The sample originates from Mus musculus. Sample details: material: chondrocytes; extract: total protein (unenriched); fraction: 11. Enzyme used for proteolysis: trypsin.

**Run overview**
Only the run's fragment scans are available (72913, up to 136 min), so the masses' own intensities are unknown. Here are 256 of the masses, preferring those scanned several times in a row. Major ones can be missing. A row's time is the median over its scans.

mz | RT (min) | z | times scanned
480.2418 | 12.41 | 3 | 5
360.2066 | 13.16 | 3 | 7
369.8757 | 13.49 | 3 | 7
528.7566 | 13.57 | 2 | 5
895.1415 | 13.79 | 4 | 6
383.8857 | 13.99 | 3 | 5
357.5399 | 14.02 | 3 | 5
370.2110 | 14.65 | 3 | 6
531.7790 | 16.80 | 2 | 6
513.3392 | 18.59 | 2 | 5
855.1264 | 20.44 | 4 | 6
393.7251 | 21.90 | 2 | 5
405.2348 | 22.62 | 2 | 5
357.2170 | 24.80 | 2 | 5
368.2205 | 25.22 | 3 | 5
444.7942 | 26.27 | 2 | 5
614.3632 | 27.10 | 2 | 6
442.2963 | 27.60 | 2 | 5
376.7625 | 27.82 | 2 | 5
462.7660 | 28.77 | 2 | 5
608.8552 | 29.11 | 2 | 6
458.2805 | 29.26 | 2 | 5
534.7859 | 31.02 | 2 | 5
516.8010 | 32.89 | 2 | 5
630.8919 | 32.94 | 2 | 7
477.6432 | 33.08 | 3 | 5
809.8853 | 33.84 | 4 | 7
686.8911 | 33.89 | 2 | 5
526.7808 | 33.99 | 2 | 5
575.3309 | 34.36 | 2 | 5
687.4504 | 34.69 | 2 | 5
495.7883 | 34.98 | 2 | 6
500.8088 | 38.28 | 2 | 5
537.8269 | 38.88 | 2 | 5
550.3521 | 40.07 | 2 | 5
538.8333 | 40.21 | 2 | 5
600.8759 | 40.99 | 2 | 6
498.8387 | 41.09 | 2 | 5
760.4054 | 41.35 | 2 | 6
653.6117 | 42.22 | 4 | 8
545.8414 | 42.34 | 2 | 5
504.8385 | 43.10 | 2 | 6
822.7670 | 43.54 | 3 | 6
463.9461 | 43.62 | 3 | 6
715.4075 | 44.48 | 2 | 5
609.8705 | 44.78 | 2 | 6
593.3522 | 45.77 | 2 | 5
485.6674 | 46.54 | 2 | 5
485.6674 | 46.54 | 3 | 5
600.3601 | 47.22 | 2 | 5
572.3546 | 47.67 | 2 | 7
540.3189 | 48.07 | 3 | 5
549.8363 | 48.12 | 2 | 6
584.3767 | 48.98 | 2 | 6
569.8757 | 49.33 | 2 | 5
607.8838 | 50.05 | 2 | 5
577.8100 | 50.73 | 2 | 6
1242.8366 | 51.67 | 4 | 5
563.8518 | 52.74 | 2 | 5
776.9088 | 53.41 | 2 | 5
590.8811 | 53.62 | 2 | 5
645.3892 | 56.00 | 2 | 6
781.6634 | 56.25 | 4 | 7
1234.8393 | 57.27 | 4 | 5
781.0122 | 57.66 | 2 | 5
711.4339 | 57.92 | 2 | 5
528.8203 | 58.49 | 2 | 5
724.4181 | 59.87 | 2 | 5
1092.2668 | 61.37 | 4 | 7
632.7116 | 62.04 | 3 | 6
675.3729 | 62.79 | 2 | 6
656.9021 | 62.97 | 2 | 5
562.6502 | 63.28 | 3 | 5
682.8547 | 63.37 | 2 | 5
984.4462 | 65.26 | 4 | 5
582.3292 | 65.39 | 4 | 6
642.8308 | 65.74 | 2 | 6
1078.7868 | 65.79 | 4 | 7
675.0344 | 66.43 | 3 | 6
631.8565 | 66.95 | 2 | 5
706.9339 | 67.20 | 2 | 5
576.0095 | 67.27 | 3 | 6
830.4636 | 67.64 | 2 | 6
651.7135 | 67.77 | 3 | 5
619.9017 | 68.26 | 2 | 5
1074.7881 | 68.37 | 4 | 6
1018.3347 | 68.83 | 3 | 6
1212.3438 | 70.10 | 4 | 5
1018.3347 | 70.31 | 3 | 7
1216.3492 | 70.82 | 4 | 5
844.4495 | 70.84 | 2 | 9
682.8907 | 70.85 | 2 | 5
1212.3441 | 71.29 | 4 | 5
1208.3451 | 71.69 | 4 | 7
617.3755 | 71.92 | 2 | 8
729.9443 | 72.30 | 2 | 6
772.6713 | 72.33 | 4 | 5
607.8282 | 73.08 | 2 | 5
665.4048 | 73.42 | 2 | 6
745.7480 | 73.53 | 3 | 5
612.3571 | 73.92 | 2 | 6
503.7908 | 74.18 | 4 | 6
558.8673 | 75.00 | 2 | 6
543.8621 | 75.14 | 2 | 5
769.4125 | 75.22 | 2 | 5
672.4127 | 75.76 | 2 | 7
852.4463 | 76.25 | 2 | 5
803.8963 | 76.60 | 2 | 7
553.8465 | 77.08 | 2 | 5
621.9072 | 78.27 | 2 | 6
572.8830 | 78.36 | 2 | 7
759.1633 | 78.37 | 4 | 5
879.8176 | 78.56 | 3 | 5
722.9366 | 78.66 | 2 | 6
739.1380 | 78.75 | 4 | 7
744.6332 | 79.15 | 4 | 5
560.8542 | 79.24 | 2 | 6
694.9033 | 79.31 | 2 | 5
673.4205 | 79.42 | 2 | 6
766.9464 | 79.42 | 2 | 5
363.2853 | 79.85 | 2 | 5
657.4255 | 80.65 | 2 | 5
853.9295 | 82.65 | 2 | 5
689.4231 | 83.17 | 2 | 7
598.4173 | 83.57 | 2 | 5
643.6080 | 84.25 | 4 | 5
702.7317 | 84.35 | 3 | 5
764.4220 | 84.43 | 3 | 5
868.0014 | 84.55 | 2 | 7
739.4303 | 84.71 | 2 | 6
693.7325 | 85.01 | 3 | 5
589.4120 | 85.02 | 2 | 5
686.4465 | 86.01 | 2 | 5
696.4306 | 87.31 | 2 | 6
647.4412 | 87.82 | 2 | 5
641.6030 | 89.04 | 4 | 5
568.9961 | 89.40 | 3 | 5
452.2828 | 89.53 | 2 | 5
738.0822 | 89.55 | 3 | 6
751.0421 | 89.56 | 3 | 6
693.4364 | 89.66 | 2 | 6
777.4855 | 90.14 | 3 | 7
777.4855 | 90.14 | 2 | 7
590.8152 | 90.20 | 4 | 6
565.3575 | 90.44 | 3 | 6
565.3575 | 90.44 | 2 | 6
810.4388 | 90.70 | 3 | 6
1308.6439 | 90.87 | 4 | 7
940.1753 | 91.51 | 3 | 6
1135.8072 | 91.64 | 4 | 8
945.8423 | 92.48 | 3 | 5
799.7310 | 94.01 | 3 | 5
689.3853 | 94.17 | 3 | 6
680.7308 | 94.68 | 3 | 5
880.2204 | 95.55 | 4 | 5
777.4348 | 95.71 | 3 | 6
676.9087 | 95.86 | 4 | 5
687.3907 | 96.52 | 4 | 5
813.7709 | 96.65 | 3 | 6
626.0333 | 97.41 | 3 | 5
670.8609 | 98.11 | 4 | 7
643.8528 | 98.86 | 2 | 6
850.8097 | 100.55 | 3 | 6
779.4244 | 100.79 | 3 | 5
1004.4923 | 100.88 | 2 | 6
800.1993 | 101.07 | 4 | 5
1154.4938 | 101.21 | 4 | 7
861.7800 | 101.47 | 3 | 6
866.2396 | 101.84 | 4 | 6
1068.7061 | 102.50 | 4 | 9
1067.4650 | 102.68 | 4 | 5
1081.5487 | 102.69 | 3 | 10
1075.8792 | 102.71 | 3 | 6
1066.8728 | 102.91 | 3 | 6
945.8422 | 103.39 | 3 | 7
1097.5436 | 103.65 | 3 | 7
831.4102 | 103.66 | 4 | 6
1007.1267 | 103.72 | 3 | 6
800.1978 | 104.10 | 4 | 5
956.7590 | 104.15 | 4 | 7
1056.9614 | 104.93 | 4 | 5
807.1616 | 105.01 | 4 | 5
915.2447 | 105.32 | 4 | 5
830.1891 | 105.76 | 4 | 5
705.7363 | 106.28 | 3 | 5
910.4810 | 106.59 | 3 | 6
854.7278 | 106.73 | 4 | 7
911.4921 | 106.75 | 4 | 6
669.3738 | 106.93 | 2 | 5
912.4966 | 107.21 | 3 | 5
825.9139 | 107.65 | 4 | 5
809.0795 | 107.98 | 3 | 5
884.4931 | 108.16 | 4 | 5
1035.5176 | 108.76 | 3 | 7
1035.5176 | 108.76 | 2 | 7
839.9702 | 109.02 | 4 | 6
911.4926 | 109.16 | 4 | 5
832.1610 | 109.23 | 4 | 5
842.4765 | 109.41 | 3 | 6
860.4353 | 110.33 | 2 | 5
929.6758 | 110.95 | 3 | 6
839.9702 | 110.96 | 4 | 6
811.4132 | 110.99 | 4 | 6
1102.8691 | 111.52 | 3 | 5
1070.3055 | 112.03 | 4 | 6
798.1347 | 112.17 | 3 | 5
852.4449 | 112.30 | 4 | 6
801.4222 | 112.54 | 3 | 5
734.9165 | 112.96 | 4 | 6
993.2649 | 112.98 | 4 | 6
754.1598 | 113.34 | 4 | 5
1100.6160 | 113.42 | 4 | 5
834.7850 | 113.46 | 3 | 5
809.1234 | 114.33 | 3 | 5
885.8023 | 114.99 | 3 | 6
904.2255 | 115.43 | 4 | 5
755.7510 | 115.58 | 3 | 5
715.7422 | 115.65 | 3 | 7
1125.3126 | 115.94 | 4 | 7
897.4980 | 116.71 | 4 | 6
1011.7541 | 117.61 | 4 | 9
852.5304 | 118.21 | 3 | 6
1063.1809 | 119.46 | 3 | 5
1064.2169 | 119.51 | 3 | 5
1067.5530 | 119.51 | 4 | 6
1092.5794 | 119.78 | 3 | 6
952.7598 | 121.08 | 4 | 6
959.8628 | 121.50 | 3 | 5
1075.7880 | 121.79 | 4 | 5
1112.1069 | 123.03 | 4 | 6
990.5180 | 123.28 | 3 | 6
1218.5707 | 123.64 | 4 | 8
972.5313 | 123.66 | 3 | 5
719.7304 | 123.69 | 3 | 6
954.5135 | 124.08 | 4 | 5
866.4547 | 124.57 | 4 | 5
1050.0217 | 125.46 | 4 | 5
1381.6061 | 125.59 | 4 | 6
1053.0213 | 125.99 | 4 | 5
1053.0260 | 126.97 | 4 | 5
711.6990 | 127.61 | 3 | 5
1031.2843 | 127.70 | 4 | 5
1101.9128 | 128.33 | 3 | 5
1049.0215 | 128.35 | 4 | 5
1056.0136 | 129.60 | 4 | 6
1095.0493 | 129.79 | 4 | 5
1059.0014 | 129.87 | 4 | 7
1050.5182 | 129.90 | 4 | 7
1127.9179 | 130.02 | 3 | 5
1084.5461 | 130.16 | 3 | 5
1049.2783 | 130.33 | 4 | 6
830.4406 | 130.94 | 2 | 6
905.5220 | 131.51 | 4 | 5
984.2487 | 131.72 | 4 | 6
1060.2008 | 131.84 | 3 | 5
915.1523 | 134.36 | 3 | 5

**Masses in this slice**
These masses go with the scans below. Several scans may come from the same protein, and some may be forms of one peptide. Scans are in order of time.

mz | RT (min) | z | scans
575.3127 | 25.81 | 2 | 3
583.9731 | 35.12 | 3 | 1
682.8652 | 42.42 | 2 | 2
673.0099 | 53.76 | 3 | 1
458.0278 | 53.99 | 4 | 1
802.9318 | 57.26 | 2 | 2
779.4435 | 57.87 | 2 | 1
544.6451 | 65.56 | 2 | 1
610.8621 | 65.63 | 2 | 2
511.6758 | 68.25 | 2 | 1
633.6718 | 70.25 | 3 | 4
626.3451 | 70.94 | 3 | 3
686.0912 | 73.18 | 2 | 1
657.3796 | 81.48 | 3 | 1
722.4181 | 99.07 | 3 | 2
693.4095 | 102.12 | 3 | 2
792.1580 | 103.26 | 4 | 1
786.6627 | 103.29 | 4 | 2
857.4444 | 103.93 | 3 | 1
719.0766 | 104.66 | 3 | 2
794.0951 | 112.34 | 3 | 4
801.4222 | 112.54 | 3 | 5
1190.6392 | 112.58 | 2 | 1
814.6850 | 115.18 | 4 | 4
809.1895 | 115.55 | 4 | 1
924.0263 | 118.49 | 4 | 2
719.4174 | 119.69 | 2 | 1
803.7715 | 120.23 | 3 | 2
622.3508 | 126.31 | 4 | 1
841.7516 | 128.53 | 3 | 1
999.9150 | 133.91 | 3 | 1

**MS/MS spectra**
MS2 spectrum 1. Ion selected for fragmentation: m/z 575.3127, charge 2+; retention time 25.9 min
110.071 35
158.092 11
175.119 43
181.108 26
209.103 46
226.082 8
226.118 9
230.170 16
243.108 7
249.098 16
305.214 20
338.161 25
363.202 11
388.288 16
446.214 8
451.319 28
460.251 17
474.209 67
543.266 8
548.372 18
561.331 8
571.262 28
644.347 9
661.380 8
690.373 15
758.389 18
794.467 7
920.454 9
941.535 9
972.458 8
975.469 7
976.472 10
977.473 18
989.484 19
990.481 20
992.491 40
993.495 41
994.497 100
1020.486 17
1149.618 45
Interpretation: [TMTpro]-GAQEVGER - 0.90
Source protein: Plectin (Plec, Q9QXS1)
Identified fragments:
* 175.12 = y_1
* 460.25 = y_4
* 561.33 = b_3
* 690.37 = b_4
* 158.09 = y_1-NH3
* 1149.62 = prec
* 305.21 = tag ion

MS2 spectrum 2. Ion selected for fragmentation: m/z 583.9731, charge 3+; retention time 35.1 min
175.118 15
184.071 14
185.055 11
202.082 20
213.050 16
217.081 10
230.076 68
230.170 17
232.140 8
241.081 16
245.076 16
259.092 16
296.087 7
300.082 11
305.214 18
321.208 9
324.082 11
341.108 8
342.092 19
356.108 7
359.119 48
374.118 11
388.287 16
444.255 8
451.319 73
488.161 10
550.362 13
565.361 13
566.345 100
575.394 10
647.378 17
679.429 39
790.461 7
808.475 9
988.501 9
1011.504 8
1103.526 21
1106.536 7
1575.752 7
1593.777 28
Interpretation: [TMTpro]-ARN[Deamidated]DESQLSPATR - 0.65
Source protein: Plectin (Plec, Q9QXS1), if the peptide is right
Identified fragments:
* 175.12 = y_1
* 444.26 = y_4
* 988.50 = y_9
* 1103.53 = y_10
* 647.38 = b_3
* 1106.54 = b_7
* 305.21 = tag ion

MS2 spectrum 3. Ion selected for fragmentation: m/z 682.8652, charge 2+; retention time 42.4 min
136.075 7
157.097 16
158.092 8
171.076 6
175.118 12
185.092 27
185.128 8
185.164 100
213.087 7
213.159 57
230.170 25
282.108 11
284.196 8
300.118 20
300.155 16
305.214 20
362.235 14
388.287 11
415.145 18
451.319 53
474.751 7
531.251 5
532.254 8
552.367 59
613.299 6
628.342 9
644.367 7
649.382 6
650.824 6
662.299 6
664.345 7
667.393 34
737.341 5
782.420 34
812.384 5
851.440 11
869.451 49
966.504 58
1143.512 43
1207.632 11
Interpretation: VLADPSDDTK[TMTpro] - 0.99
Source protein: Plectin (Plec, Q9QXS1)
Identified fragments:
* 451.32 = y_1
* 552.37 = y_2
* 667.39 = y_3
* 782.42 = y_4
* 869.45 = y_5
* 966.50 = y_6
* 213.16 = b_2
* 284.20 = b_3
* 649.38 = y_3-H2O
* 851.44 = y_5-H2O
* 474.75 = y_6-H2O²⁺
* 185.16 = a_2
* 157.10 = int. PS-CO
* 185.09 = int. PS
* 185.13 = int. LA
* 213.09 = int. DP
* 282.11 = int. DPS-H2O
* 300.12 = int. DPS
* 300.16 = int. LAD
* 415.15 = int. DPSD
* 305.21 = tag ion

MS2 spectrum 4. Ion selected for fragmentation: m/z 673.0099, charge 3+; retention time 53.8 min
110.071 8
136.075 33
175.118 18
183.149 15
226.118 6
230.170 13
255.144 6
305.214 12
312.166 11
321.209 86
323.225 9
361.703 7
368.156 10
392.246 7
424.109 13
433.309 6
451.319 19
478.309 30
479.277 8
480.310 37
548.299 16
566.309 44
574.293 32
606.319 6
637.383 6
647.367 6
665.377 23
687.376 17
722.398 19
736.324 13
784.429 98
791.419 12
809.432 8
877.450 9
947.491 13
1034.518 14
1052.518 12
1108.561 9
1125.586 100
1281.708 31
Interpretation: [TMTpro]-SSSVGSSSSYPISSAGPR - 0.99
Source protein: Plectin (Plec, Q9QXS1)
Identified fragments:
* 175.12 = y_1
* 574.29 = y_6
* 687.38 = y_7
* 784.43 = y_8
* 947.49 = y_9
* 1034.52 = y_10
* 392.25 = b_1
* 479.28 = b_2
* 566.31 = b_3
* 665.38 = b_4
* 722.40 = b_5
* 809.43 = b_6
* 255.14 = y_2-NH3
* 312.17 = y_3-NH3
* 548.30 = b_3-H2O
* 647.37 = b_4-H2O
* 791.42 = b_6-H2O
* 1052.52 = b_9-H2O
* 637.38 = a_4
* 226.12 = int. AGP
* 136.08 = immonium Y
* 305.21 = tag ion

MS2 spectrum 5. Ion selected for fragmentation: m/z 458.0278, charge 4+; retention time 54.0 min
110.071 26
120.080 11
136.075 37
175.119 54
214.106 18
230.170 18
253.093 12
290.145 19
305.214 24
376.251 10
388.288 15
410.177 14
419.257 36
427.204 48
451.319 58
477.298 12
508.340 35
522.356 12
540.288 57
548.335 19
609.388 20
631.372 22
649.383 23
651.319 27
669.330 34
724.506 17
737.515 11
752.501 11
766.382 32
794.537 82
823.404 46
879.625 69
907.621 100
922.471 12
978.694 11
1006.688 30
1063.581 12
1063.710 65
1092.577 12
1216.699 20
Interpretation: [TMTpro]-K[TMTpro]GLVGPELHDR - 0.99
Source protein: Plectin (Plec, Q9QXS1)
Identified fragments:
* 175.12 = y_1
* 290.15 = y_2
* 427.20 = y_3
* 214.11 = y_3²⁺
* 540.29 = y_4
* 669.33 = y_5
* 766.38 = y_6
* 823.40 = y_7
* 922.47 = y_8
* 1092.58 = y_10
* 737.52 = b_1
* 794.54 = b_2
* 907.62 = b_3
* 1006.69 = b_4
* 1063.71 = b_5
* 410.18 = y_3-NH3
* 651.32 = y_5-H2O
* 879.63 = a_3
* 978.69 = a_4
* 253.09 = int. HD
* 110.07 = immonium H
* 305.21 = tag ion

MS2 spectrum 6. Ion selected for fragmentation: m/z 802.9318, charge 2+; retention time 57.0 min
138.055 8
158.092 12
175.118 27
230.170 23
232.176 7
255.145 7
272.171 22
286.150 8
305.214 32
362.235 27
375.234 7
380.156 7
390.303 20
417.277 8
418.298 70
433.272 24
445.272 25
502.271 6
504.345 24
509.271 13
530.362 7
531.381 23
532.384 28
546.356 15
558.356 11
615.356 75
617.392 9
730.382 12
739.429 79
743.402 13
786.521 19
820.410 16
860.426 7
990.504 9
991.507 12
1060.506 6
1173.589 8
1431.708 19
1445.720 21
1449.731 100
Interpretation: [TMTpro]-QLAEEDLAQQR - 0.99
Source protein: Plectin (Plec, Q9QXS1)
Identified fragments:
* 175.12 = y_1
* 502.27 = y_4
* 615.36 = y_5
* 730.38 = y_6
* 433.27 = b_1
* 546.36 = b_2
* 617.39 = b_3
* 990.50 = b_6
* 158.09 = y_1-NH3
* 286.15 = y_2-NH3
* 305.21 = tag ion

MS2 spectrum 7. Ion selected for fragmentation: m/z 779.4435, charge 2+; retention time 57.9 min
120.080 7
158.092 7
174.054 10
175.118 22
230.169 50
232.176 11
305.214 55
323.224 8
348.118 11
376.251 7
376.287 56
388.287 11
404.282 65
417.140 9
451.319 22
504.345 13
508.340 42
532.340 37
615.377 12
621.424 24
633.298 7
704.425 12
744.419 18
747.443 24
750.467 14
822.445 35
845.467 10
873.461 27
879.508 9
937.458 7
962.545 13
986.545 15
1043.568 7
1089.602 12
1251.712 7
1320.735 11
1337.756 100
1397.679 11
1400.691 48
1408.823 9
Interpretation: [TMTpro]-VQM[Oxidation]EELGK[TMTpro] - 0.99
Source protein: Plectin (Plec, Q9QXS1)
Identified fragments:
* 451.32 = y_1
* 508.34 = y_2
* 621.42 = y_3
* 750.47 = y_4
* 879.51 = y_5
* 404.28 = b_1
* 532.34 = b_2
* 937.46 = b_5
* 962.55 = y_6-CH4SO
* 615.38 = b_3-CH4SO
* 744.42 = b_4-CH4SO
* 873.46 = b_5-CH4SO
* 986.55 = b_6-CH4SO
* 1043.57 = b_7-CH4SO
* 376.29 = a_1
* 504.35 = a_2
* 747.44 = prec-CH4SO²⁺
* 305.21 = tag ion

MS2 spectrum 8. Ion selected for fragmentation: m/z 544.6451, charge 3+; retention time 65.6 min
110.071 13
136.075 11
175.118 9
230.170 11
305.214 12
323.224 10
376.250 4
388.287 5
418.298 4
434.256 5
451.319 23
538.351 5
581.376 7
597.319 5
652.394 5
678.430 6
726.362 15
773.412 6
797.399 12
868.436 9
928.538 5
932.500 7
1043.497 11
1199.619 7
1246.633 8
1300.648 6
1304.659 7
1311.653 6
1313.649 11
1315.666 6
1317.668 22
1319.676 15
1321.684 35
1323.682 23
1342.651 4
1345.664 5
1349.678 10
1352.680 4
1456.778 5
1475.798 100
Interpretation: [TMTpro]-AQAEVEGLGK[TMTpro] + a sodium ion in place of a proton (+21.982 Da) (site open) - 0.30
Source protein: Plectin (Plec, Q9QXS1), if the peptide is right
Identified fragments:
* 451.32 = y_1
* 928.54 = y_6
* 376.25 = b_1
* 305.21 = tag ion

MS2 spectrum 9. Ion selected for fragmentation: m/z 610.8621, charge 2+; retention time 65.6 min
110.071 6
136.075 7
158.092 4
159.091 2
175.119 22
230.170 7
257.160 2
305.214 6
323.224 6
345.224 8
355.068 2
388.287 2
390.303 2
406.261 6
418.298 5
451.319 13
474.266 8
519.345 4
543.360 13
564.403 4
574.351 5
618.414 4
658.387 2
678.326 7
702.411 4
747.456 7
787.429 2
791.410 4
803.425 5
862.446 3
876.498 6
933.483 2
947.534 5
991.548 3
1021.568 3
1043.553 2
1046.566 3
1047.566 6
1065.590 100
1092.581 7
Interpretation: [TMTpro]-LTVEEAVR - 0.99
Source protein: Plectin (Plec, Q9QXS1) (or a close relative)
Identified fragments:
* 175.12 = y_1
* 345.22 = y_3
* 474.27 = y_4
* 803.43 = y_7
* 418.30 = b_1
* 519.35 = b_2
* 618.41 = b_3
* 747.46 = b_4
* 876.50 = b_5
* 947.53 = b_6
* 158.09 = y_1-NH3
* 257.16 = y_2-NH3
* 390.30 = a_1
* 305.21 = tag ion

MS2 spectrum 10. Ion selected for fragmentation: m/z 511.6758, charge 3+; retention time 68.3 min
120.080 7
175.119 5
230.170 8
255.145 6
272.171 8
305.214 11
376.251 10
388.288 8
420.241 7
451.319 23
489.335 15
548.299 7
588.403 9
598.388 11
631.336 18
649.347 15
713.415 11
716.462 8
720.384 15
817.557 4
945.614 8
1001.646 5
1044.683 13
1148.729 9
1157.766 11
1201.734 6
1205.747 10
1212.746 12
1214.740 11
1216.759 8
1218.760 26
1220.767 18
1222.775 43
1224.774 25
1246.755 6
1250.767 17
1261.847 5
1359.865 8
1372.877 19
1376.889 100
Interpretation: [TMTpro]-AIVQLK[TMTpro]PR - 0.99
Source protein: Plectin (Plec, Q9QXS1)
Identified fragments:
* 175.12 = y_1
* 272.17 = y_2
* 817.56 = y_4
* 945.61 = y_5
* 1044.68 = y_6
* 1157.77 = y_7
* 376.25 = b_1
* 489.34 = b_2
* 588.40 = b_3
* 716.46 = b_4
* 1261.85 = b_6
* 255.15 = y_2-NH3
* 305.21 = tag ion

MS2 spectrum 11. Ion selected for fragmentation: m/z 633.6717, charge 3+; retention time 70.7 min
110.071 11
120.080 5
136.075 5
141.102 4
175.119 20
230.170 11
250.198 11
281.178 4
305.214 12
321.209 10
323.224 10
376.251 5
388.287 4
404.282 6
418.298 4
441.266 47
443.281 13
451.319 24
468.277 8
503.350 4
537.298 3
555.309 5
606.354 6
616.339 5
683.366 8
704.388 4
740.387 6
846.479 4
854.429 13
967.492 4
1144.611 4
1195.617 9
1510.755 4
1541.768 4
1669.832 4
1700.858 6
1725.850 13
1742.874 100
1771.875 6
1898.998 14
Interpretation: no confident match

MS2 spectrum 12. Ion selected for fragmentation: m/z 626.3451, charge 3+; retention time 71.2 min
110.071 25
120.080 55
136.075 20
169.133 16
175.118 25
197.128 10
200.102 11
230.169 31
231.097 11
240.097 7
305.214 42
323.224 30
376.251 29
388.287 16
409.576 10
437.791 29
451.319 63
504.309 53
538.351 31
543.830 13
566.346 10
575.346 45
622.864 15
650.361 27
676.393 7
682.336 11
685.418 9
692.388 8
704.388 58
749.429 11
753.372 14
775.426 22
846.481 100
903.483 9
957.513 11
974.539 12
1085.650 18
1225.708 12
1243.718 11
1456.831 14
Interpretation: [TMTpro]-AQAEAQQPVFNTLR - 0.99
Source protein: Plectin (Plec, Q9QXS1)
Identified fragments:
* 175.12 = y_1
* 650.36 = y_5
* 749.43 = y_6
* 846.48 = y_7
* 974.54 = y_8
* 376.25 = b_1
* 504.31 = b_2
* 575.35 = b_3
* 704.39 = b_4
* 775.43 = b_5
* 903.48 = b_6
* 957.51 = y_8-NH3
* 676.39 = a_4
* 169.13 = int. PV-CO
* 197.13 = int. PV
* 200.10 = int. QA
* 120.08 = immonium F
* 305.21 = tag ion

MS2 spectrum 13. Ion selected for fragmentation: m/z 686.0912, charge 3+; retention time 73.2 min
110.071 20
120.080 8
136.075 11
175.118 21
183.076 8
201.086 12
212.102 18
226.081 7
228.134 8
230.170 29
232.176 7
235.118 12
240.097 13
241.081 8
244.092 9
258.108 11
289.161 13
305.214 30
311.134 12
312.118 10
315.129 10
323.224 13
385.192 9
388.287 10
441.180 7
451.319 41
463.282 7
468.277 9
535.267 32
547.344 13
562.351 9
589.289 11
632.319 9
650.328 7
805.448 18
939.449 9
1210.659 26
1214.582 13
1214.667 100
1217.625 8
Interpretation: [TMTpro]-K[TMTpro]LQDAAEQLK[TMTpro] - 0.60
Source protein: Formin-binding protein 4 (Fnbp4, Q6ZQ03), if the peptide is right
Identified fragments:
* 451.32 = y_1
* 547.34 = b_4²⁺
* 305.21 = tag ion

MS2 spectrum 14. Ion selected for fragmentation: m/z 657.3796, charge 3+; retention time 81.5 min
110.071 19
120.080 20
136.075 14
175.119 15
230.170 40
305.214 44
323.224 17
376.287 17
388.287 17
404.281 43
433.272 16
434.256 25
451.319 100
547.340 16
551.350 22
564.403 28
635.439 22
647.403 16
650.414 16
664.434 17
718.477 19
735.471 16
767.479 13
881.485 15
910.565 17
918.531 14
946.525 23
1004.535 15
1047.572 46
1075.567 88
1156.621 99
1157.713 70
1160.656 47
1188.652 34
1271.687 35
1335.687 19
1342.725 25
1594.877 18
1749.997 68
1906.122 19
Interpretation: [TMTpro]-RQVEEEIM[Oxidation]ALK[TMTpro] - 0.95
Source protein: Plectin (Plec, Q9QXS1)
Identified fragments:
* 451.32 = y_1
* 564.40 = y_2
* 635.44 = y_3
* 946.53 = b_5
* 1075.57 = b_6
* 1188.65 = b_7
* 1335.69 = b_8
* 718.48 = y_4-CH4SO
* 1271.69 = b_8-CH4SO
* 1342.73 = b_9-CH4SO
* 918.53 = a_5
* 1047.57 = a_6
* 1160.66 = a_7
* 305.21 = tag ion

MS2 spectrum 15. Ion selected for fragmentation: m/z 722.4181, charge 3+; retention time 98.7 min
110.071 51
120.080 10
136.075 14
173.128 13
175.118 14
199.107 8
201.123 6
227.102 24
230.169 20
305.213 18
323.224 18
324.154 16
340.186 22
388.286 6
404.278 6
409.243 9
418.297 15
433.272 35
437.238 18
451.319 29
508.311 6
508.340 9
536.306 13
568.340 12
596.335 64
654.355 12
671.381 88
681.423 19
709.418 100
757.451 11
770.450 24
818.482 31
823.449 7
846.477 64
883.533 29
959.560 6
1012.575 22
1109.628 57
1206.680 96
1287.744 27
Interpretation: [TMTpro]-QYLHLPPEIVPASLQR - 0.99
Source protein: Plectin (Plec, Q9QXS1)
Identified fragments:
* 175.12 = y_1
* 671.38 = y_6
* 770.45 = y_7
* 883.53 = y_8
* 1012.58 = y_9
* 1109.63 = y_10
* 1206.68 = y_11
* 433.27 = b_1
* 596.34 = b_2
* 709.42 = b_3
* 846.48 = b_4
* 959.56 = b_5
* 654.36 = y_6-NH3
* 568.34 = a_2
* 681.42 = a_3
* 818.48 = a_4
* 173.13 = int. SL-CO
* 199.11 = int. PE-CO
* 201.12 = int. SL
* 227.10 = int. PE
* 324.15 = int. PPE
* 340.19 = int. PEI
* 437.24 = int. LPPE
* 536.31 = int. PPEIV
* 110.07 = immonium H
* 136.08 = immonium Y
* 305.21 = tag ion

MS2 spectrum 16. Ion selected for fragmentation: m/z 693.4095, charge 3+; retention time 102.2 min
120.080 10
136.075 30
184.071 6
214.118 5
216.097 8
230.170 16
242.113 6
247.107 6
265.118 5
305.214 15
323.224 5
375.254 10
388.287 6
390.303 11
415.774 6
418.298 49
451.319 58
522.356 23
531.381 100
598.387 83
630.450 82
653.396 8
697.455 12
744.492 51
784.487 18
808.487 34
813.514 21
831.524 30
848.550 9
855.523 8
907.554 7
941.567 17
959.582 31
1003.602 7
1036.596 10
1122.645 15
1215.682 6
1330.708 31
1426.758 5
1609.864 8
Interpretation: [TMTpro]-ILVNSQYTASVFK[TMTpro] - 0.99
Source protein: Alpha-1,3/1,6-mannosyltransferase ALG2 (Alg2, Q9DBE8)
Identified fragments:
* 451.32 = y_1
* 598.39 = y_2
* 697.46 = y_3
* 784.49 = y_4
* 855.52 = y_5
* 418.30 = b_1
* 531.38 = b_2
* 630.45 = b_3
* 744.49 = b_4
* 831.52 = b_5
* 959.58 = b_6
* 1122.65 = b_7
* 813.51 = b_5-H2O
* 941.57 = b_6-H2O
* 390.30 = a_1
* 214.12 = int. VN
* 216.10 = int. SQ
* 247.11 = int. YT-H2O
* 265.12 = int. YT
* 120.08 = immonium F
* 136.08 = immonium Y
* 305.21 = tag ion
Apparently also in the isolation window: [TMTpro]-LLYNVEMEQMAK[TMTpro], charge 3, m/z 693.05; its peaks: y_2 522.36, y_3 653.40, b_4 808.49, b_5 907.55, b_6 1036.60

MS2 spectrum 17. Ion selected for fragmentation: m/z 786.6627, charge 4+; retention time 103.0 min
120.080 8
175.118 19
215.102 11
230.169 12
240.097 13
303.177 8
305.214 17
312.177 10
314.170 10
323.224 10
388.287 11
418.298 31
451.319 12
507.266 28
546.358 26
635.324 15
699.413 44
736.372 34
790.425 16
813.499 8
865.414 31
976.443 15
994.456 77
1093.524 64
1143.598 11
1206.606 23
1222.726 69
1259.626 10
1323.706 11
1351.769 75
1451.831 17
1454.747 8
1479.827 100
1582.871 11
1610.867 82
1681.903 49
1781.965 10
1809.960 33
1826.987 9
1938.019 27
Interpretation: [TMTpro]-LQEDK[TMTpro]EQMAQQLVEETQGFQR - 0.99
Source protein: Plectin (Plec, Q9QXS1)
Identified fragments:
* 175.12 = y_1
* 303.18 = y_2
* 507.27 = y_4
* 635.32 = y_5
* 736.37 = y_6
* 865.41 = y_7
* 994.46 = y_8
* 1093.52 = y_9
* 1206.61 = y_10
* 418.30 = b_1
* 546.36 = b_2
* 790.43 = b_4
* 1222.73 = b_5
* 1351.77 = b_6
* 1479.83 = b_7
* 1610.87 = b_8
* 1681.90 = b_9
* 1809.96 = b_10
* 1938.02 = b_11
* 976.44 = y_8-H2O
* 1451.83 = a_7
* 1582.87 = a_8
* 1781.97 = a_10
* 120.08 = immonium F
* 305.21 = tag ion

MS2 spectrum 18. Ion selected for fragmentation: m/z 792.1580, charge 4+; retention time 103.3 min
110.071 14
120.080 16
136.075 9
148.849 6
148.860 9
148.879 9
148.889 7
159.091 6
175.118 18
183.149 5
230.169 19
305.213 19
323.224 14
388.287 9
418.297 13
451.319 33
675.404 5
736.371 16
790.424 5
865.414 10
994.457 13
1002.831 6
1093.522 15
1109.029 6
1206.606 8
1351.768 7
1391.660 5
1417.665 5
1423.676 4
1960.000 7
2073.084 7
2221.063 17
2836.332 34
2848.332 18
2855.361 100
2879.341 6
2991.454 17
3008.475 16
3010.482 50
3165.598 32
Interpretation: [TMTpro]-LQEDK[TMTpro]EQMAQQLVEETQGFQR + a sodium ion in place of a proton (+21.982 Da) (site open) - 0.40
Source protein: Plectin (Plec, Q9QXS1), if the peptide is right
Identified fragments:
* 175.12 = y_1
* 736.37 = y_6
* 865.41 = y_7
* 994.46 = y_8
* 1093.52 = y_9
* 1206.61 = y_10
* 418.30 = b_1
* 675.40 = b_3
* 790.42 = b_4
* 1960.00 = b_11
* 2073.08 = b_12
* 3165.60 = prec
* 120.08 = immonium F
* 305.21 = tag ion

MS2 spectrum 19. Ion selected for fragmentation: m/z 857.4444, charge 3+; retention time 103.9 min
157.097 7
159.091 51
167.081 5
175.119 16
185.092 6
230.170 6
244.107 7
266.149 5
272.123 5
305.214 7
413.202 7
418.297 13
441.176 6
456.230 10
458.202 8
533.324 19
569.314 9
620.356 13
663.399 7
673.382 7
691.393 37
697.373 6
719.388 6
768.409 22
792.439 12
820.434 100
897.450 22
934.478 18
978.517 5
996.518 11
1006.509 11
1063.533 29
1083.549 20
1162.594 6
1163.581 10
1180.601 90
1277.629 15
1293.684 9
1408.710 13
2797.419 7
Interpretation: [TMTpro]-IDSAEWGVDLPSVEAQLGSHR - 0.99
Source protein: Plectin (Plec, Q9QXS1)
Identified fragments:
* 175.12 = y_1
* 456.23 = y_4
* 569.31 = y_5
* 697.37 = y_6
* 768.41 = y_7
* 897.45 = y_8
* 996.52 = y_9
* 1083.55 = y_10
* 1180.60 = y_11
* 1293.68 = y_12
* 1408.71 = y_13
* 418.30 = b_1
* 533.32 = b_2
* 620.36 = b_3
* 691.39 = b_4
* 820.43 = b_5
* 1006.51 = b_6
* 1063.53 = b_7
* 1162.59 = b_8
* 1277.63 = b_9
* 978.52 = y_9-H2O
* 1163.58 = y_11-NH3
* 673.38 = b_4-H2O
* 663.40 = a_4
* 792.44 = a_5
* 157.10 = int. GV
* 167.08 = int. PS-H2O
* 185.09 = int. PS
* 244.11 = int. WG
* 272.12 = int. GVD
* 413.20 = int. DLPS
* 458.20 = int. WGVD
* 159.09 = immonium W
* 305.21 = tag ion

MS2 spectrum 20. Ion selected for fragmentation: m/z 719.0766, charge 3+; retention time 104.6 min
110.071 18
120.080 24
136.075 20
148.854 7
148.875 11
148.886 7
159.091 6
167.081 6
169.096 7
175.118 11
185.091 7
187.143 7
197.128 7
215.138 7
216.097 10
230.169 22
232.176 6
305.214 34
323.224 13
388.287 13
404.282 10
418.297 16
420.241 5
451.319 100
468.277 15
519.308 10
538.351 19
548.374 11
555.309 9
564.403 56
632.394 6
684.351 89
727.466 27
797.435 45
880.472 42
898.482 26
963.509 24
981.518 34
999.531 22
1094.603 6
Interpretation: [TMTpro]-YSELTTLTSQYIK[TMTpro] - 0.99
Source protein: Plectin (Plec, Q9QXS1)
Identified fragments:
* 451.32 = y_1
* 564.40 = y_2
* 727.47 = y_3
* 468.28 = b_1
* 555.31 = b_2
* 684.35 = b_3
* 797.44 = b_4
* 898.48 = b_5
* 999.53 = b_6
* 880.47 = b_5-H2O
* 981.52 = b_6-H2O
* 1094.60 = b_7-H2O
* 187.14 = int. LT-CO
* 197.13 = int. LT-H2O
* 215.14 = int. LT
* 216.10 = int. SQ
* 136.08 = immonium Y
* 305.21 = tag ion

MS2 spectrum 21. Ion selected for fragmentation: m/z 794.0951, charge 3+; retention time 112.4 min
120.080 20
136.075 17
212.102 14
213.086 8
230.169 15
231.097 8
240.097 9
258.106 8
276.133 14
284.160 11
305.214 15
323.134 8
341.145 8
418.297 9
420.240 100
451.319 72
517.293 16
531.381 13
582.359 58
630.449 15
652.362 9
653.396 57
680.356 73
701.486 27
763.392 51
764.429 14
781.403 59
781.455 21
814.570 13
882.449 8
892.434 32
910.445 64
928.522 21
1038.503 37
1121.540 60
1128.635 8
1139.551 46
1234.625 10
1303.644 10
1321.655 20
Interpretation: [TMTpro]-DPYTEQTISLFQAMK[TMTpro] - 0.99
Source protein: Plectin (Plec, Q9QXS1)
Identified fragments:
* 451.32 = y_1
* 582.36 = y_2
* 653.40 = y_3
* 781.46 = y_4
* 928.52 = y_5
* 1128.64 = y_7
* 420.24 = b_1
* 517.29 = b_2
* 680.36 = b_3
* 781.40 = b_4
* 910.45 = b_5
* 1038.50 = b_6
* 1139.55 = b_7
* 764.43 = y_4-NH3
* 763.39 = b_4-H2O
* 892.43 = b_5-H2O
* 1121.54 = b_7-H2O
* 1234.63 = b_8-H2O
* 1321.66 = b_9-H2O
* 652.36 = a_3
* 882.45 = a_5
* 213.09 = int. TE-H2O
* 231.10 = int. TE
* 240.10 = int. EQ-H2O
* 258.11 = int. EQ
* 276.13 = int. FQ
* 120.08 = immonium F
* 136.08 = immonium Y
* 305.21 = tag ion

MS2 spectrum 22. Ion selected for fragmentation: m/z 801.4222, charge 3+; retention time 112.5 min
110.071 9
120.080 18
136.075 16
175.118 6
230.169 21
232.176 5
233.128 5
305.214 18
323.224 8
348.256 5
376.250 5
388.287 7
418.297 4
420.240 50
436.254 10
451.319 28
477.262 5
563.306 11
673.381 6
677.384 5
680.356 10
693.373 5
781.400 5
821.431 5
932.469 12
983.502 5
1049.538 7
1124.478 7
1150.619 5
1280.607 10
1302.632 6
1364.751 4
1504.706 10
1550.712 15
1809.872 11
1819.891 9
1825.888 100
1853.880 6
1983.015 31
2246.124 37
Interpretation: unidentified

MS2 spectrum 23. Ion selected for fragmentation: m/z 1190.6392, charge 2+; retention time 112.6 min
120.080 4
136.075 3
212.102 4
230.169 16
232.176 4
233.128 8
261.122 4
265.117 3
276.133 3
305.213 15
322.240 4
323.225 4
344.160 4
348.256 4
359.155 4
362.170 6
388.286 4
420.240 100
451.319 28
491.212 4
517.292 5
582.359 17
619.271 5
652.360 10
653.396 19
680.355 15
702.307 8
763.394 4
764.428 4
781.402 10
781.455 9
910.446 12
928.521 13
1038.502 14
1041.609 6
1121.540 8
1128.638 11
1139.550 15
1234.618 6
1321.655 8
Same neutral mass as scan 21, at another charge and at about the same time. Shared peaks include scan 21's b_6, b_7, y_1, y_2, y_3, y_4, y_5 and y_7.
Interpretation: [TMTpro]-DPYTEQTISLFQAMK[TMTpro] - 0.99
Source protein: Plectin (Plec, Q9QXS1)
Identified fragments:
* 451.32 = y_1
* 582.36 = y_2
* 653.40 = y_3
* 781.46 = y_4
* 928.52 = y_5
* 1041.61 = y_6
* 1128.64 = y_7
* 420.24 = b_1
* 517.29 = b_2
* 680.36 = b_3
* 781.40 = b_4
* 910.45 = b_5
* 1038.50 = b_6
* 1139.55 = b_7
* 764.43 = y_4-NH3
* 763.39 = b_4-H2O
* 1121.54 = b_7-H2O
* 1234.62 = b_8-H2O
* 1321.66 = b_9-H2O
* 652.36 = a_3
* 233.13 = int. PY-CO
* 261.12 = int. PY
* 265.12 = int. YT
* 276.13 = int. FQ
* 344.16 = int. PYT-H2O
* 359.16 = int. TEQ
* 362.17 = int. PYT
* 491.21 = int. PYTE
* 619.27 = int. PYTEQ
* 120.08 = immonium F
* 136.08 = immonium Y
* 305.21 = tag ion

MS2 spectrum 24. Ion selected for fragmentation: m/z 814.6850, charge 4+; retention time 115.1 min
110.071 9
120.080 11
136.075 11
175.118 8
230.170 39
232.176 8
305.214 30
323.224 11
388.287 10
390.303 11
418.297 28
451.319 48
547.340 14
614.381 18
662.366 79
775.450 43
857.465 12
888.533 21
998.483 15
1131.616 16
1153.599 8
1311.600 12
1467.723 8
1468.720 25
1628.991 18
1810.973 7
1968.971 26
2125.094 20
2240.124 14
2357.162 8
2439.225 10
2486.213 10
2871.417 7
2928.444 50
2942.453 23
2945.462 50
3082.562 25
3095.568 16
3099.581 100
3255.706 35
Interpretation: [TMTpro]-LEDLLQDAQDEK[TMTpro]EQLNEYK[TMTpro] + a sodium ion in place of a proton (+21.982 Da) (site open) - 0.90
Source protein: Plectin (Plec, Q9QXS1)
Identified fragments:
* 451.32 = y_1
* 614.38 = y_2
* 857.47 = y_4
* 1810.97 = y_9
* 2125.09 = y_12
* 2240.12 = y_13
* 418.30 = b_1
* 547.34 = b_2
* 662.37 = b_3
* 775.45 = b_4
* 888.53 = b_5
* 1131.62 = b_7
* 390.30 = a_1
* 3255.71 = prec
* 136.08 = immonium Y
* 305.21 = tag ion

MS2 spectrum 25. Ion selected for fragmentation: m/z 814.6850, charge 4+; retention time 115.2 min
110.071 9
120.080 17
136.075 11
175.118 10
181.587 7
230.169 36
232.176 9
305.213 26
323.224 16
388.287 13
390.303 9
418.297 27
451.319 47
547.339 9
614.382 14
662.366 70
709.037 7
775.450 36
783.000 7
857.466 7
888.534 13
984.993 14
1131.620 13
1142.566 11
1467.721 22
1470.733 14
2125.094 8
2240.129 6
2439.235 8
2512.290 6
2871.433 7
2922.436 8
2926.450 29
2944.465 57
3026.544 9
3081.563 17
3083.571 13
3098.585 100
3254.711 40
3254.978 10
The same precursor as scan 24 and at about the same time. A modification may sit on another residue here, which would move the fragments between the two sites. Recurring here: that scan's b_4, b_5, b_7, y_1, y_2, y_4, y_12 and y_13.
Interpretation: [TMTpro]-LEDLLQDAQDEK[TMTpro]EQLNEYK[TMTpro] and a sodium ion in place of a proton (+21.982 Da), position not fixed by the fragments - 0.90
Source protein: Plectin (Plec, Q9QXS1)
Identified fragments:
* 451.32 = y_1
* 614.38 = y_2
* 857.47 = y_4
* 2125.09 = y_12
* 709.04 = y_12³⁺
* 2240.13 = y_13
* 418.30 = b_1
* 547.34 = b_2
* 662.37 = b_3
* 775.45 = b_4
* 888.53 = b_5
* 1131.62 = b_7
* 1467.72 = b_10
* 390.30 = a_1
* 136.08 = immonium Y
* 305.21 = tag ion

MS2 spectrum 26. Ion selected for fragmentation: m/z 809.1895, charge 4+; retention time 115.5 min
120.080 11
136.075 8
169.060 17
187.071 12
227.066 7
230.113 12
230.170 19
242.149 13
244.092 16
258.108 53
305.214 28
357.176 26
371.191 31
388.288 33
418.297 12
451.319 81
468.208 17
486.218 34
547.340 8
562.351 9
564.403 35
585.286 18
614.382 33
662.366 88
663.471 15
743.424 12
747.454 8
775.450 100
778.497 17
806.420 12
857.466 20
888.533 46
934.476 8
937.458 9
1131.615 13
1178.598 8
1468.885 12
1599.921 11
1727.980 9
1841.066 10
Against scan 24, the neutral mass is about 21.98 Da lighter. Shared peaks include scan 24's b_2, b_3, b_4, b_5, b_7, y_1, y_2 and y_4.
Interpretation: [TMTpro]-LEDLLQDAQDEK[TMTpro]EQLNEYK[TMTpro] - 0.99
Source protein: Plectin (Plec, Q9QXS1)
Identified fragments:
* 451.32 = y_1
* 614.38 = y_2
* 743.42 = y_3
* 857.47 = y_4
* 418.30 = b_1
* 547.34 = b_2
* 662.37 = b_3
* 775.45 = b_4
* 888.53 = b_5
* 1131.62 = b_7
* 747.45 = a_4
* 187.07 = int. DA
* 230.11 = int. EQ-CO
* 242.15 = int. LQ
* 244.09 = int. QD
* 258.11 = int. EQ
* 357.18 = int. LQD
* 371.19 = int. EQL
* 562.35 = int. EK[TMTpro]
* 806.42 = int. DEK[TMTpro]E
* 136.08 = immonium Y
* 305.21 = tag ion

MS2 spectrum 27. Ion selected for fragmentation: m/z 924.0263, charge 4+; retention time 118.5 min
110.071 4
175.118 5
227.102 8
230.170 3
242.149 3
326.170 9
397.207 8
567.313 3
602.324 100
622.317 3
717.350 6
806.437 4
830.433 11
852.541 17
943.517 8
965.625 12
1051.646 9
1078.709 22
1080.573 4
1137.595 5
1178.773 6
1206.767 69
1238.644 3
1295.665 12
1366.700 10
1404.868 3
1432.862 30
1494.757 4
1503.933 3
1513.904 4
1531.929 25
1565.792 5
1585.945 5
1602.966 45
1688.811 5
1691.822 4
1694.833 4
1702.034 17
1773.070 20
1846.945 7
Interpretation: [TMTpro]-K[TMTpro]DLLQPEVAVALLEAQAGTGHIIDPATSAR - 0.99
Source protein: Plectin (Plec, Q9QXS1)
Identified fragments:
* 175.12 = y_1
* 602.32 = y_6
* 717.35 = y_7
* 830.43 = y_8
* 943.52 = y_9
* 1080.57 = y_10
* 1137.60 = y_11
* 1238.64 = y_12
* 1295.67 = y_13
* 1366.70 = y_14
* 1494.76 = y_15
* 1565.79 = y_16
* 1694.83 = y_17
* 852.54 = b_2
* 965.63 = b_3
* 1078.71 = b_4
* 1206.77 = b_5
* 1432.86 = b_7
* 1531.93 = b_8
* 1602.97 = b_9
* 1702.03 = b_10
* 1773.07 = b_11
* 1585.95 = b_9-NH3
* 1178.77 = a_5
* 1404.87 = a_7
* 1503.93 = a_8
* 227.10 = int. PE
* 242.15 = int. LQ
* 326.17 = int. PEV
* 397.21 = int. PEVA
* 567.31 = int. PEVAVA
* 110.07 = immonium H

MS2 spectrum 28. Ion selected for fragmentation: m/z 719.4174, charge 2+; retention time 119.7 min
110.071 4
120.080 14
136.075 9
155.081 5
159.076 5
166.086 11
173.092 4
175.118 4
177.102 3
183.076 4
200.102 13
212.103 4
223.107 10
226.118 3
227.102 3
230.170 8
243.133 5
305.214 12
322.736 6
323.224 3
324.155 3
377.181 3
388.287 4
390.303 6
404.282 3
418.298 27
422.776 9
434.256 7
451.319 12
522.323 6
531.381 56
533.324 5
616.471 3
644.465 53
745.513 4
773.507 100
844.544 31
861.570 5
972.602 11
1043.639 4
Interpretation: [TMTpro]-LLLEAQAATGF - 0.98
Source protein: Plectin (Plec, Q9QXS1) (or a close relative)
Identified fragments:
* 166.09 = y_1
* 223.11 = y_2
* 324.16 = y_3
* 418.30 = b_1
* 531.38 = b_2
* 644.47 = b_3
* 773.51 = b_4
* 844.54 = b_5
* 972.60 = b_6
* 1043.64 = b_7
* 377.18 = y_4-H2O
* 390.30 = a_1
* 616.47 = a_3
* 745.51 = a_4
* 155.08 = int. AT-H2O
* 159.08 = int. TG
* 173.09 = int. AT
* 200.10 = int. AQ
* 243.13 = int. LE
* 120.08 = immonium F
* 305.21 = tag ion

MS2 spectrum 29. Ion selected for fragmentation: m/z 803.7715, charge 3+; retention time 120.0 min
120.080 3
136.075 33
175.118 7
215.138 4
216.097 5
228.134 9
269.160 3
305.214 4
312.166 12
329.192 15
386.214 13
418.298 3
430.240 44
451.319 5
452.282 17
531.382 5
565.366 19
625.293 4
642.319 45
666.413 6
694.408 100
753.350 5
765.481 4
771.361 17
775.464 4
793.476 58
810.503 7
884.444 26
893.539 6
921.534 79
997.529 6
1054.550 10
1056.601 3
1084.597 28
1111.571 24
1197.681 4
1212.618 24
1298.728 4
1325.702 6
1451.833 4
Interpretation: [TMTpro]-FLEVQYLTGGLIEPDTPGR - 0.99
Source protein: Plectin (Plec, Q9QXS1)
Identified fragments:
* 175.12 = y_1
* 329.19 = y_3
* 430.24 = y_4
* 642.32 = y_6
* 771.36 = y_7
* 884.44 = y_8
* 997.53 = y_9
* 1054.55 = y_10
* 1111.57 = y_11
* 1212.62 = y_12
* 1325.70 = y_13
* 452.28 = b_1
* 565.37 = b_2
* 694.41 = b_3
* 793.48 = b_4
* 921.53 = b_5
* 1084.60 = b_6
* 1197.68 = b_7
* 1298.73 = b_8
* 312.17 = y_3-NH3
* 625.29 = y_6-NH3
* 753.35 = y_7-H2O
* 775.46 = b_4-H2O
* 666.41 = a_3
* 765.48 = a_4
* 893.54 = a_5
* 1056.60 = a_6
* 215.14 = int. LT
* 216.10 = int. TGG
* 228.13 = int. VQ
* 120.08 = immonium F
* 136.08 = immonium Y
* 305.21 = tag ion

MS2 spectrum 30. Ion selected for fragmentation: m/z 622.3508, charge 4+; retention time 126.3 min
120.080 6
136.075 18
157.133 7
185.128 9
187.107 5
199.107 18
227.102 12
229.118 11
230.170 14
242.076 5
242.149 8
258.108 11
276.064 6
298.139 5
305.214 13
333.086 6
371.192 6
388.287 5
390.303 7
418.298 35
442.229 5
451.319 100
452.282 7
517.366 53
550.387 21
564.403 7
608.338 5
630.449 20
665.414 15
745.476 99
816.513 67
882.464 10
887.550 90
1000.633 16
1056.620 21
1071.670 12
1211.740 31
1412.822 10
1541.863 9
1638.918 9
Interpretation: [TMTpro]-LVLDAALALQEYGC[Carbamidomethyl]DVK[TMTpro] - 0.99
Source protein: Alpha-1,3/1,6-mannosyltransferase ALG2 (Alg2, Q9DBE8)
Identified fragments:
* 451.32 = y_1
* 550.39 = y_2
* 665.41 = y_3
* 882.46 = y_5
* 418.30 = b_1
* 517.37 = b_2
* 630.45 = b_3
* 745.48 = b_4
* 816.51 = b_5
* 887.55 = b_6
* 1000.63 = b_7
* 1071.67 = b_8
* 390.30 = a_1
* 157.13 = int. AL-CO
* 185.13 = int. AL
* 229.12 = int. LD
* 242.15 = int. LQ
* 258.11 = int. QE
* 276.06 = int. C[Carbamidomethyl]D
* 333.09 = int. GC[Carbamidomethyl]D
* 371.19 = int. LQE
* 442.23 = int. ALQE
* 136.08 = immonium Y
* 305.21 = tag ion

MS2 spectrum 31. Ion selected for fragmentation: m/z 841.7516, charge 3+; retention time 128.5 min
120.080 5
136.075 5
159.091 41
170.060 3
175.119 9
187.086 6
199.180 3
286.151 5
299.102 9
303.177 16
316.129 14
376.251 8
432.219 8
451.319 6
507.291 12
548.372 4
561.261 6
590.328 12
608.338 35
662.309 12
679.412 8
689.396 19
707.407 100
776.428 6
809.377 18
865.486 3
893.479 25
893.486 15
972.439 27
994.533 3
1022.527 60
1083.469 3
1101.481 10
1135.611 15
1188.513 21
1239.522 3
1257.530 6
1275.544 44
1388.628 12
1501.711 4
Interpretation: [TMTpro]-AMTVWELISSEYFTEEQR - 0.99
Source protein: Plectin (Plec, Q9QXS1)
Identified fragments:
* 175.12 = y_1
* 303.18 = y_2
* 432.22 = y_3
* 561.26 = y_4
* 662.31 = y_5
* 809.38 = y_6
* 972.44 = y_7
* 1101.48 = y_8
* 1188.51 = y_9
* 1275.54 = y_10
* 1388.63 = y_11
* 1501.71 = y_12
* 376.25 = b_1
* 507.29 = b_2
* 608.34 = b_3
* 707.41 = b_4
* 893.49 = b_5
* 1022.53 = b_6
* 1135.61 = b_7
* 286.15 = y_2-NH3
* 1083.47 = y_8-H2O
* 1257.53 = y_10-H2O
* 590.33 = b_3-H2O
* 689.40 = b_4-H2O
* 679.41 = a_4
* 865.49 = a_5
* 994.53 = a_6
* 316.13 = int. WE
* 120.08 = immonium F
* 136.08 = immonium Y
* 159.09 = immonium W

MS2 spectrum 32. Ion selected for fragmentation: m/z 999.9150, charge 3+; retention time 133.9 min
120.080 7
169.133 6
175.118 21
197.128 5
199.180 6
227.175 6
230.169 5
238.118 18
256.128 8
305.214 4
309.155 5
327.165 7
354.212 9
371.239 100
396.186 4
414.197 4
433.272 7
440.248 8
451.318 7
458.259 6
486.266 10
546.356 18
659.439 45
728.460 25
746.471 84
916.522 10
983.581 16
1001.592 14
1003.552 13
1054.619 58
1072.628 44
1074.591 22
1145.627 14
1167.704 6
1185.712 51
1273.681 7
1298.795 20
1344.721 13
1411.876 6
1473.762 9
Interpretation: [TMTpro]-QLLSPGTALILLEAQAASGFLLDPVR - 0.99
Source protein: Plectin (Plec, Q9QXS1)
Identified fragments:
* 175.12 = y_1
* 371.24 = y_3
* 486.27 = y_4
* 916.52 = y_8
* 1003.55 = y_9
* 1074.59 = y_10
* 1145.63 = y_11
* 1273.68 = y_12
* 1344.72 = y_13
* 1473.76 = y_14
* 433.27 = b_1
* 546.36 = b_2
* 659.44 = b_3
* 746.47 = b_4
* 1001.59 = b_7
* 1072.63 = b_8
* 1185.71 = b_9
* 1298.80 = b_10
* 1411.88 = b_11
* 354.21 = y_3-NH3
* 728.46 = b_4-H2O
* 983.58 = b_7-H2O
* 1054.62 = b_8-H2O
* 1167.70 = b_9-H2O
* 169.13 = int. PV-CO
* 197.13 = int. PV
* 199.18 = int. LL-CO
* 227.18 = int. LL
* 238.12 = int. PGT-H2O
* 256.13 = int. PGT
* 327.17 = int. PGTA
* 440.25 = int. PGTAL
* 120.08 = immonium F
* 305.21 = tag ion

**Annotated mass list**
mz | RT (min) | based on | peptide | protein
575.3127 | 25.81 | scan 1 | [TMTpro]-GAQEVGER | Plec
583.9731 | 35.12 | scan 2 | [TMTpro]-ARN[Deamidated]DESQLSPATR (uncertain) | Plec, if the peptide is right
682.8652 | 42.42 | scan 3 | VLADPSDDTK[TMTpro] | Plec
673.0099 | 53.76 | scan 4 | [TMTpro]-SSSVGSSSSYPISSAGPR | Plec
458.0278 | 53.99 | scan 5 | [TMTpro]-K[TMTpro]GLVGPELHDR | Plec
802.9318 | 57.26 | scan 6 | [TMTpro]-QLAEEDLAQQR | Plec
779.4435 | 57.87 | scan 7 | [TMTpro]-VQM[Oxidation]EELGK[TMTpro] | Plec
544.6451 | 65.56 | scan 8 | [TMTpro]-AQAEVEGLGK[TMTpro] plus a sodium ion in place of a proton (+21.982 Da), site not determined (only a guess) | Plec, if the peptide is right
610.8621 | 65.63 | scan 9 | [TMTpro]-LTVEEAVR | Plec (or a close relative)
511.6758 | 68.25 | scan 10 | [TMTpro]-AIVQLK[TMTpro]PR | Plec
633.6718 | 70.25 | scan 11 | unassigned | -
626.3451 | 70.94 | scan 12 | [TMTpro]-AQAEAQQPVFNTLR | Plec
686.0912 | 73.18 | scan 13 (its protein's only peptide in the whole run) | [TMTpro]-K[TMTpro]LQDAAEQLK[TMTpro] (uncertain) | Fnbp4, if the peptide is right (rests on one peptide)
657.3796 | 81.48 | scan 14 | [TMTpro]-RQVEEEIM[Oxidation]ALK[TMTpro] | Plec
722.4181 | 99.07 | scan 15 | [TMTpro]-QYLHLPPEIVPASLQR | Plec
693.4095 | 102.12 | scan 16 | [TMTpro]-ILVNSQYTASVFK[TMTpro] | Alg2
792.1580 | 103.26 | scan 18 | [TMTpro]-LQEDK[TMTpro]EQMAQQLVEETQGFQR + a sodium ion in place of a proton (+21.982 Da) (site open) (only a guess) | Plec, if the peptide is right
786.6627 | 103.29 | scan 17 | [TMTpro]-LQEDK[TMTpro]EQMAQQLVEETQGFQR | Plec
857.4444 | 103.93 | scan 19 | [TMTpro]-IDSAEWGVDLPSVEAQLGSHR | Plec
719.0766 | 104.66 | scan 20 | [TMTpro]-YSELTTLTSQYIK[TMTpro] | Plec
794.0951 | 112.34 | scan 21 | [TMTpro]-DPYTEQTISLFQAMK[TMTpro] | Plec
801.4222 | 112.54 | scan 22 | unassigned | -
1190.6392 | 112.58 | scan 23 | [TMTpro]-DPYTEQTISLFQAMK[TMTpro] | Plec
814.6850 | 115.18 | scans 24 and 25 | [TMTpro]-LEDLLQDAQDEK[TMTpro]EQLNEYK[TMTpro] and a sodium ion in place of a proton (+21.982 Da), position not fixed by the fragments | Plec
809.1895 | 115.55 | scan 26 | [TMTpro]-LEDLLQDAQDEK[TMTpro]EQLNEYK[TMTpro] | Plec
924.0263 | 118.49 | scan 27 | [TMTpro]-K[TMTpro]DLLQPEVAVALLEAQAGTGHIIDPATSAR | Plec
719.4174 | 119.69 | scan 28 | [TMTpro]-LLLEAQAATGF | Plec (or a close relative)
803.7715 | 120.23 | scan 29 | [TMTpro]-FLEVQYLTGGLIEPDTPGR | Plec
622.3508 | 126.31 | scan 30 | [TMTpro]-LVLDAALALQEYGC[Carbamidomethyl]DVK[TMTpro] | Alg2
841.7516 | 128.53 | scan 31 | [TMTpro]-AMTVWELISSEYFTEEQR | Plec
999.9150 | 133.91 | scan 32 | [TMTpro]-QLLSPGTALILLEAQAASGFLLDPVR | Plec

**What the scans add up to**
- Scans 1, 3, 4, 5, 6, 7, 9, 10, 12, 14, 15, 17, 19, 20, 21, 23, 24, 25, 26, 27, 28, 29, 31 and 32: 21 peptides of Plectin (Plec, Q9QXS1). These scans cover residues 84-99, 684-704, 905-923, 935-942, 1282-1295, 1300-1307, 1468-1480, 2066-2076, 2380-2387, 2440-2450, 2491-2511, 2863-2888, 3190-3219, 3394-3411, 3531-3541, 3645-3654, 3894-3904, 3917-3931, 4129-4136, 4391-4408 and 4531-4549 of its 4691 residues. 2 of the peptides could also come from a close relative. Scans 2, 8 and 18 may belong here too.
- Scans 16 and 30: 2 peptides of Alpha-1,3/1,6-mannosyltransferase ALG2 (Alg2, Q9DBE8). These scans cover residues 32-48 and 173-185 of its 415 residues.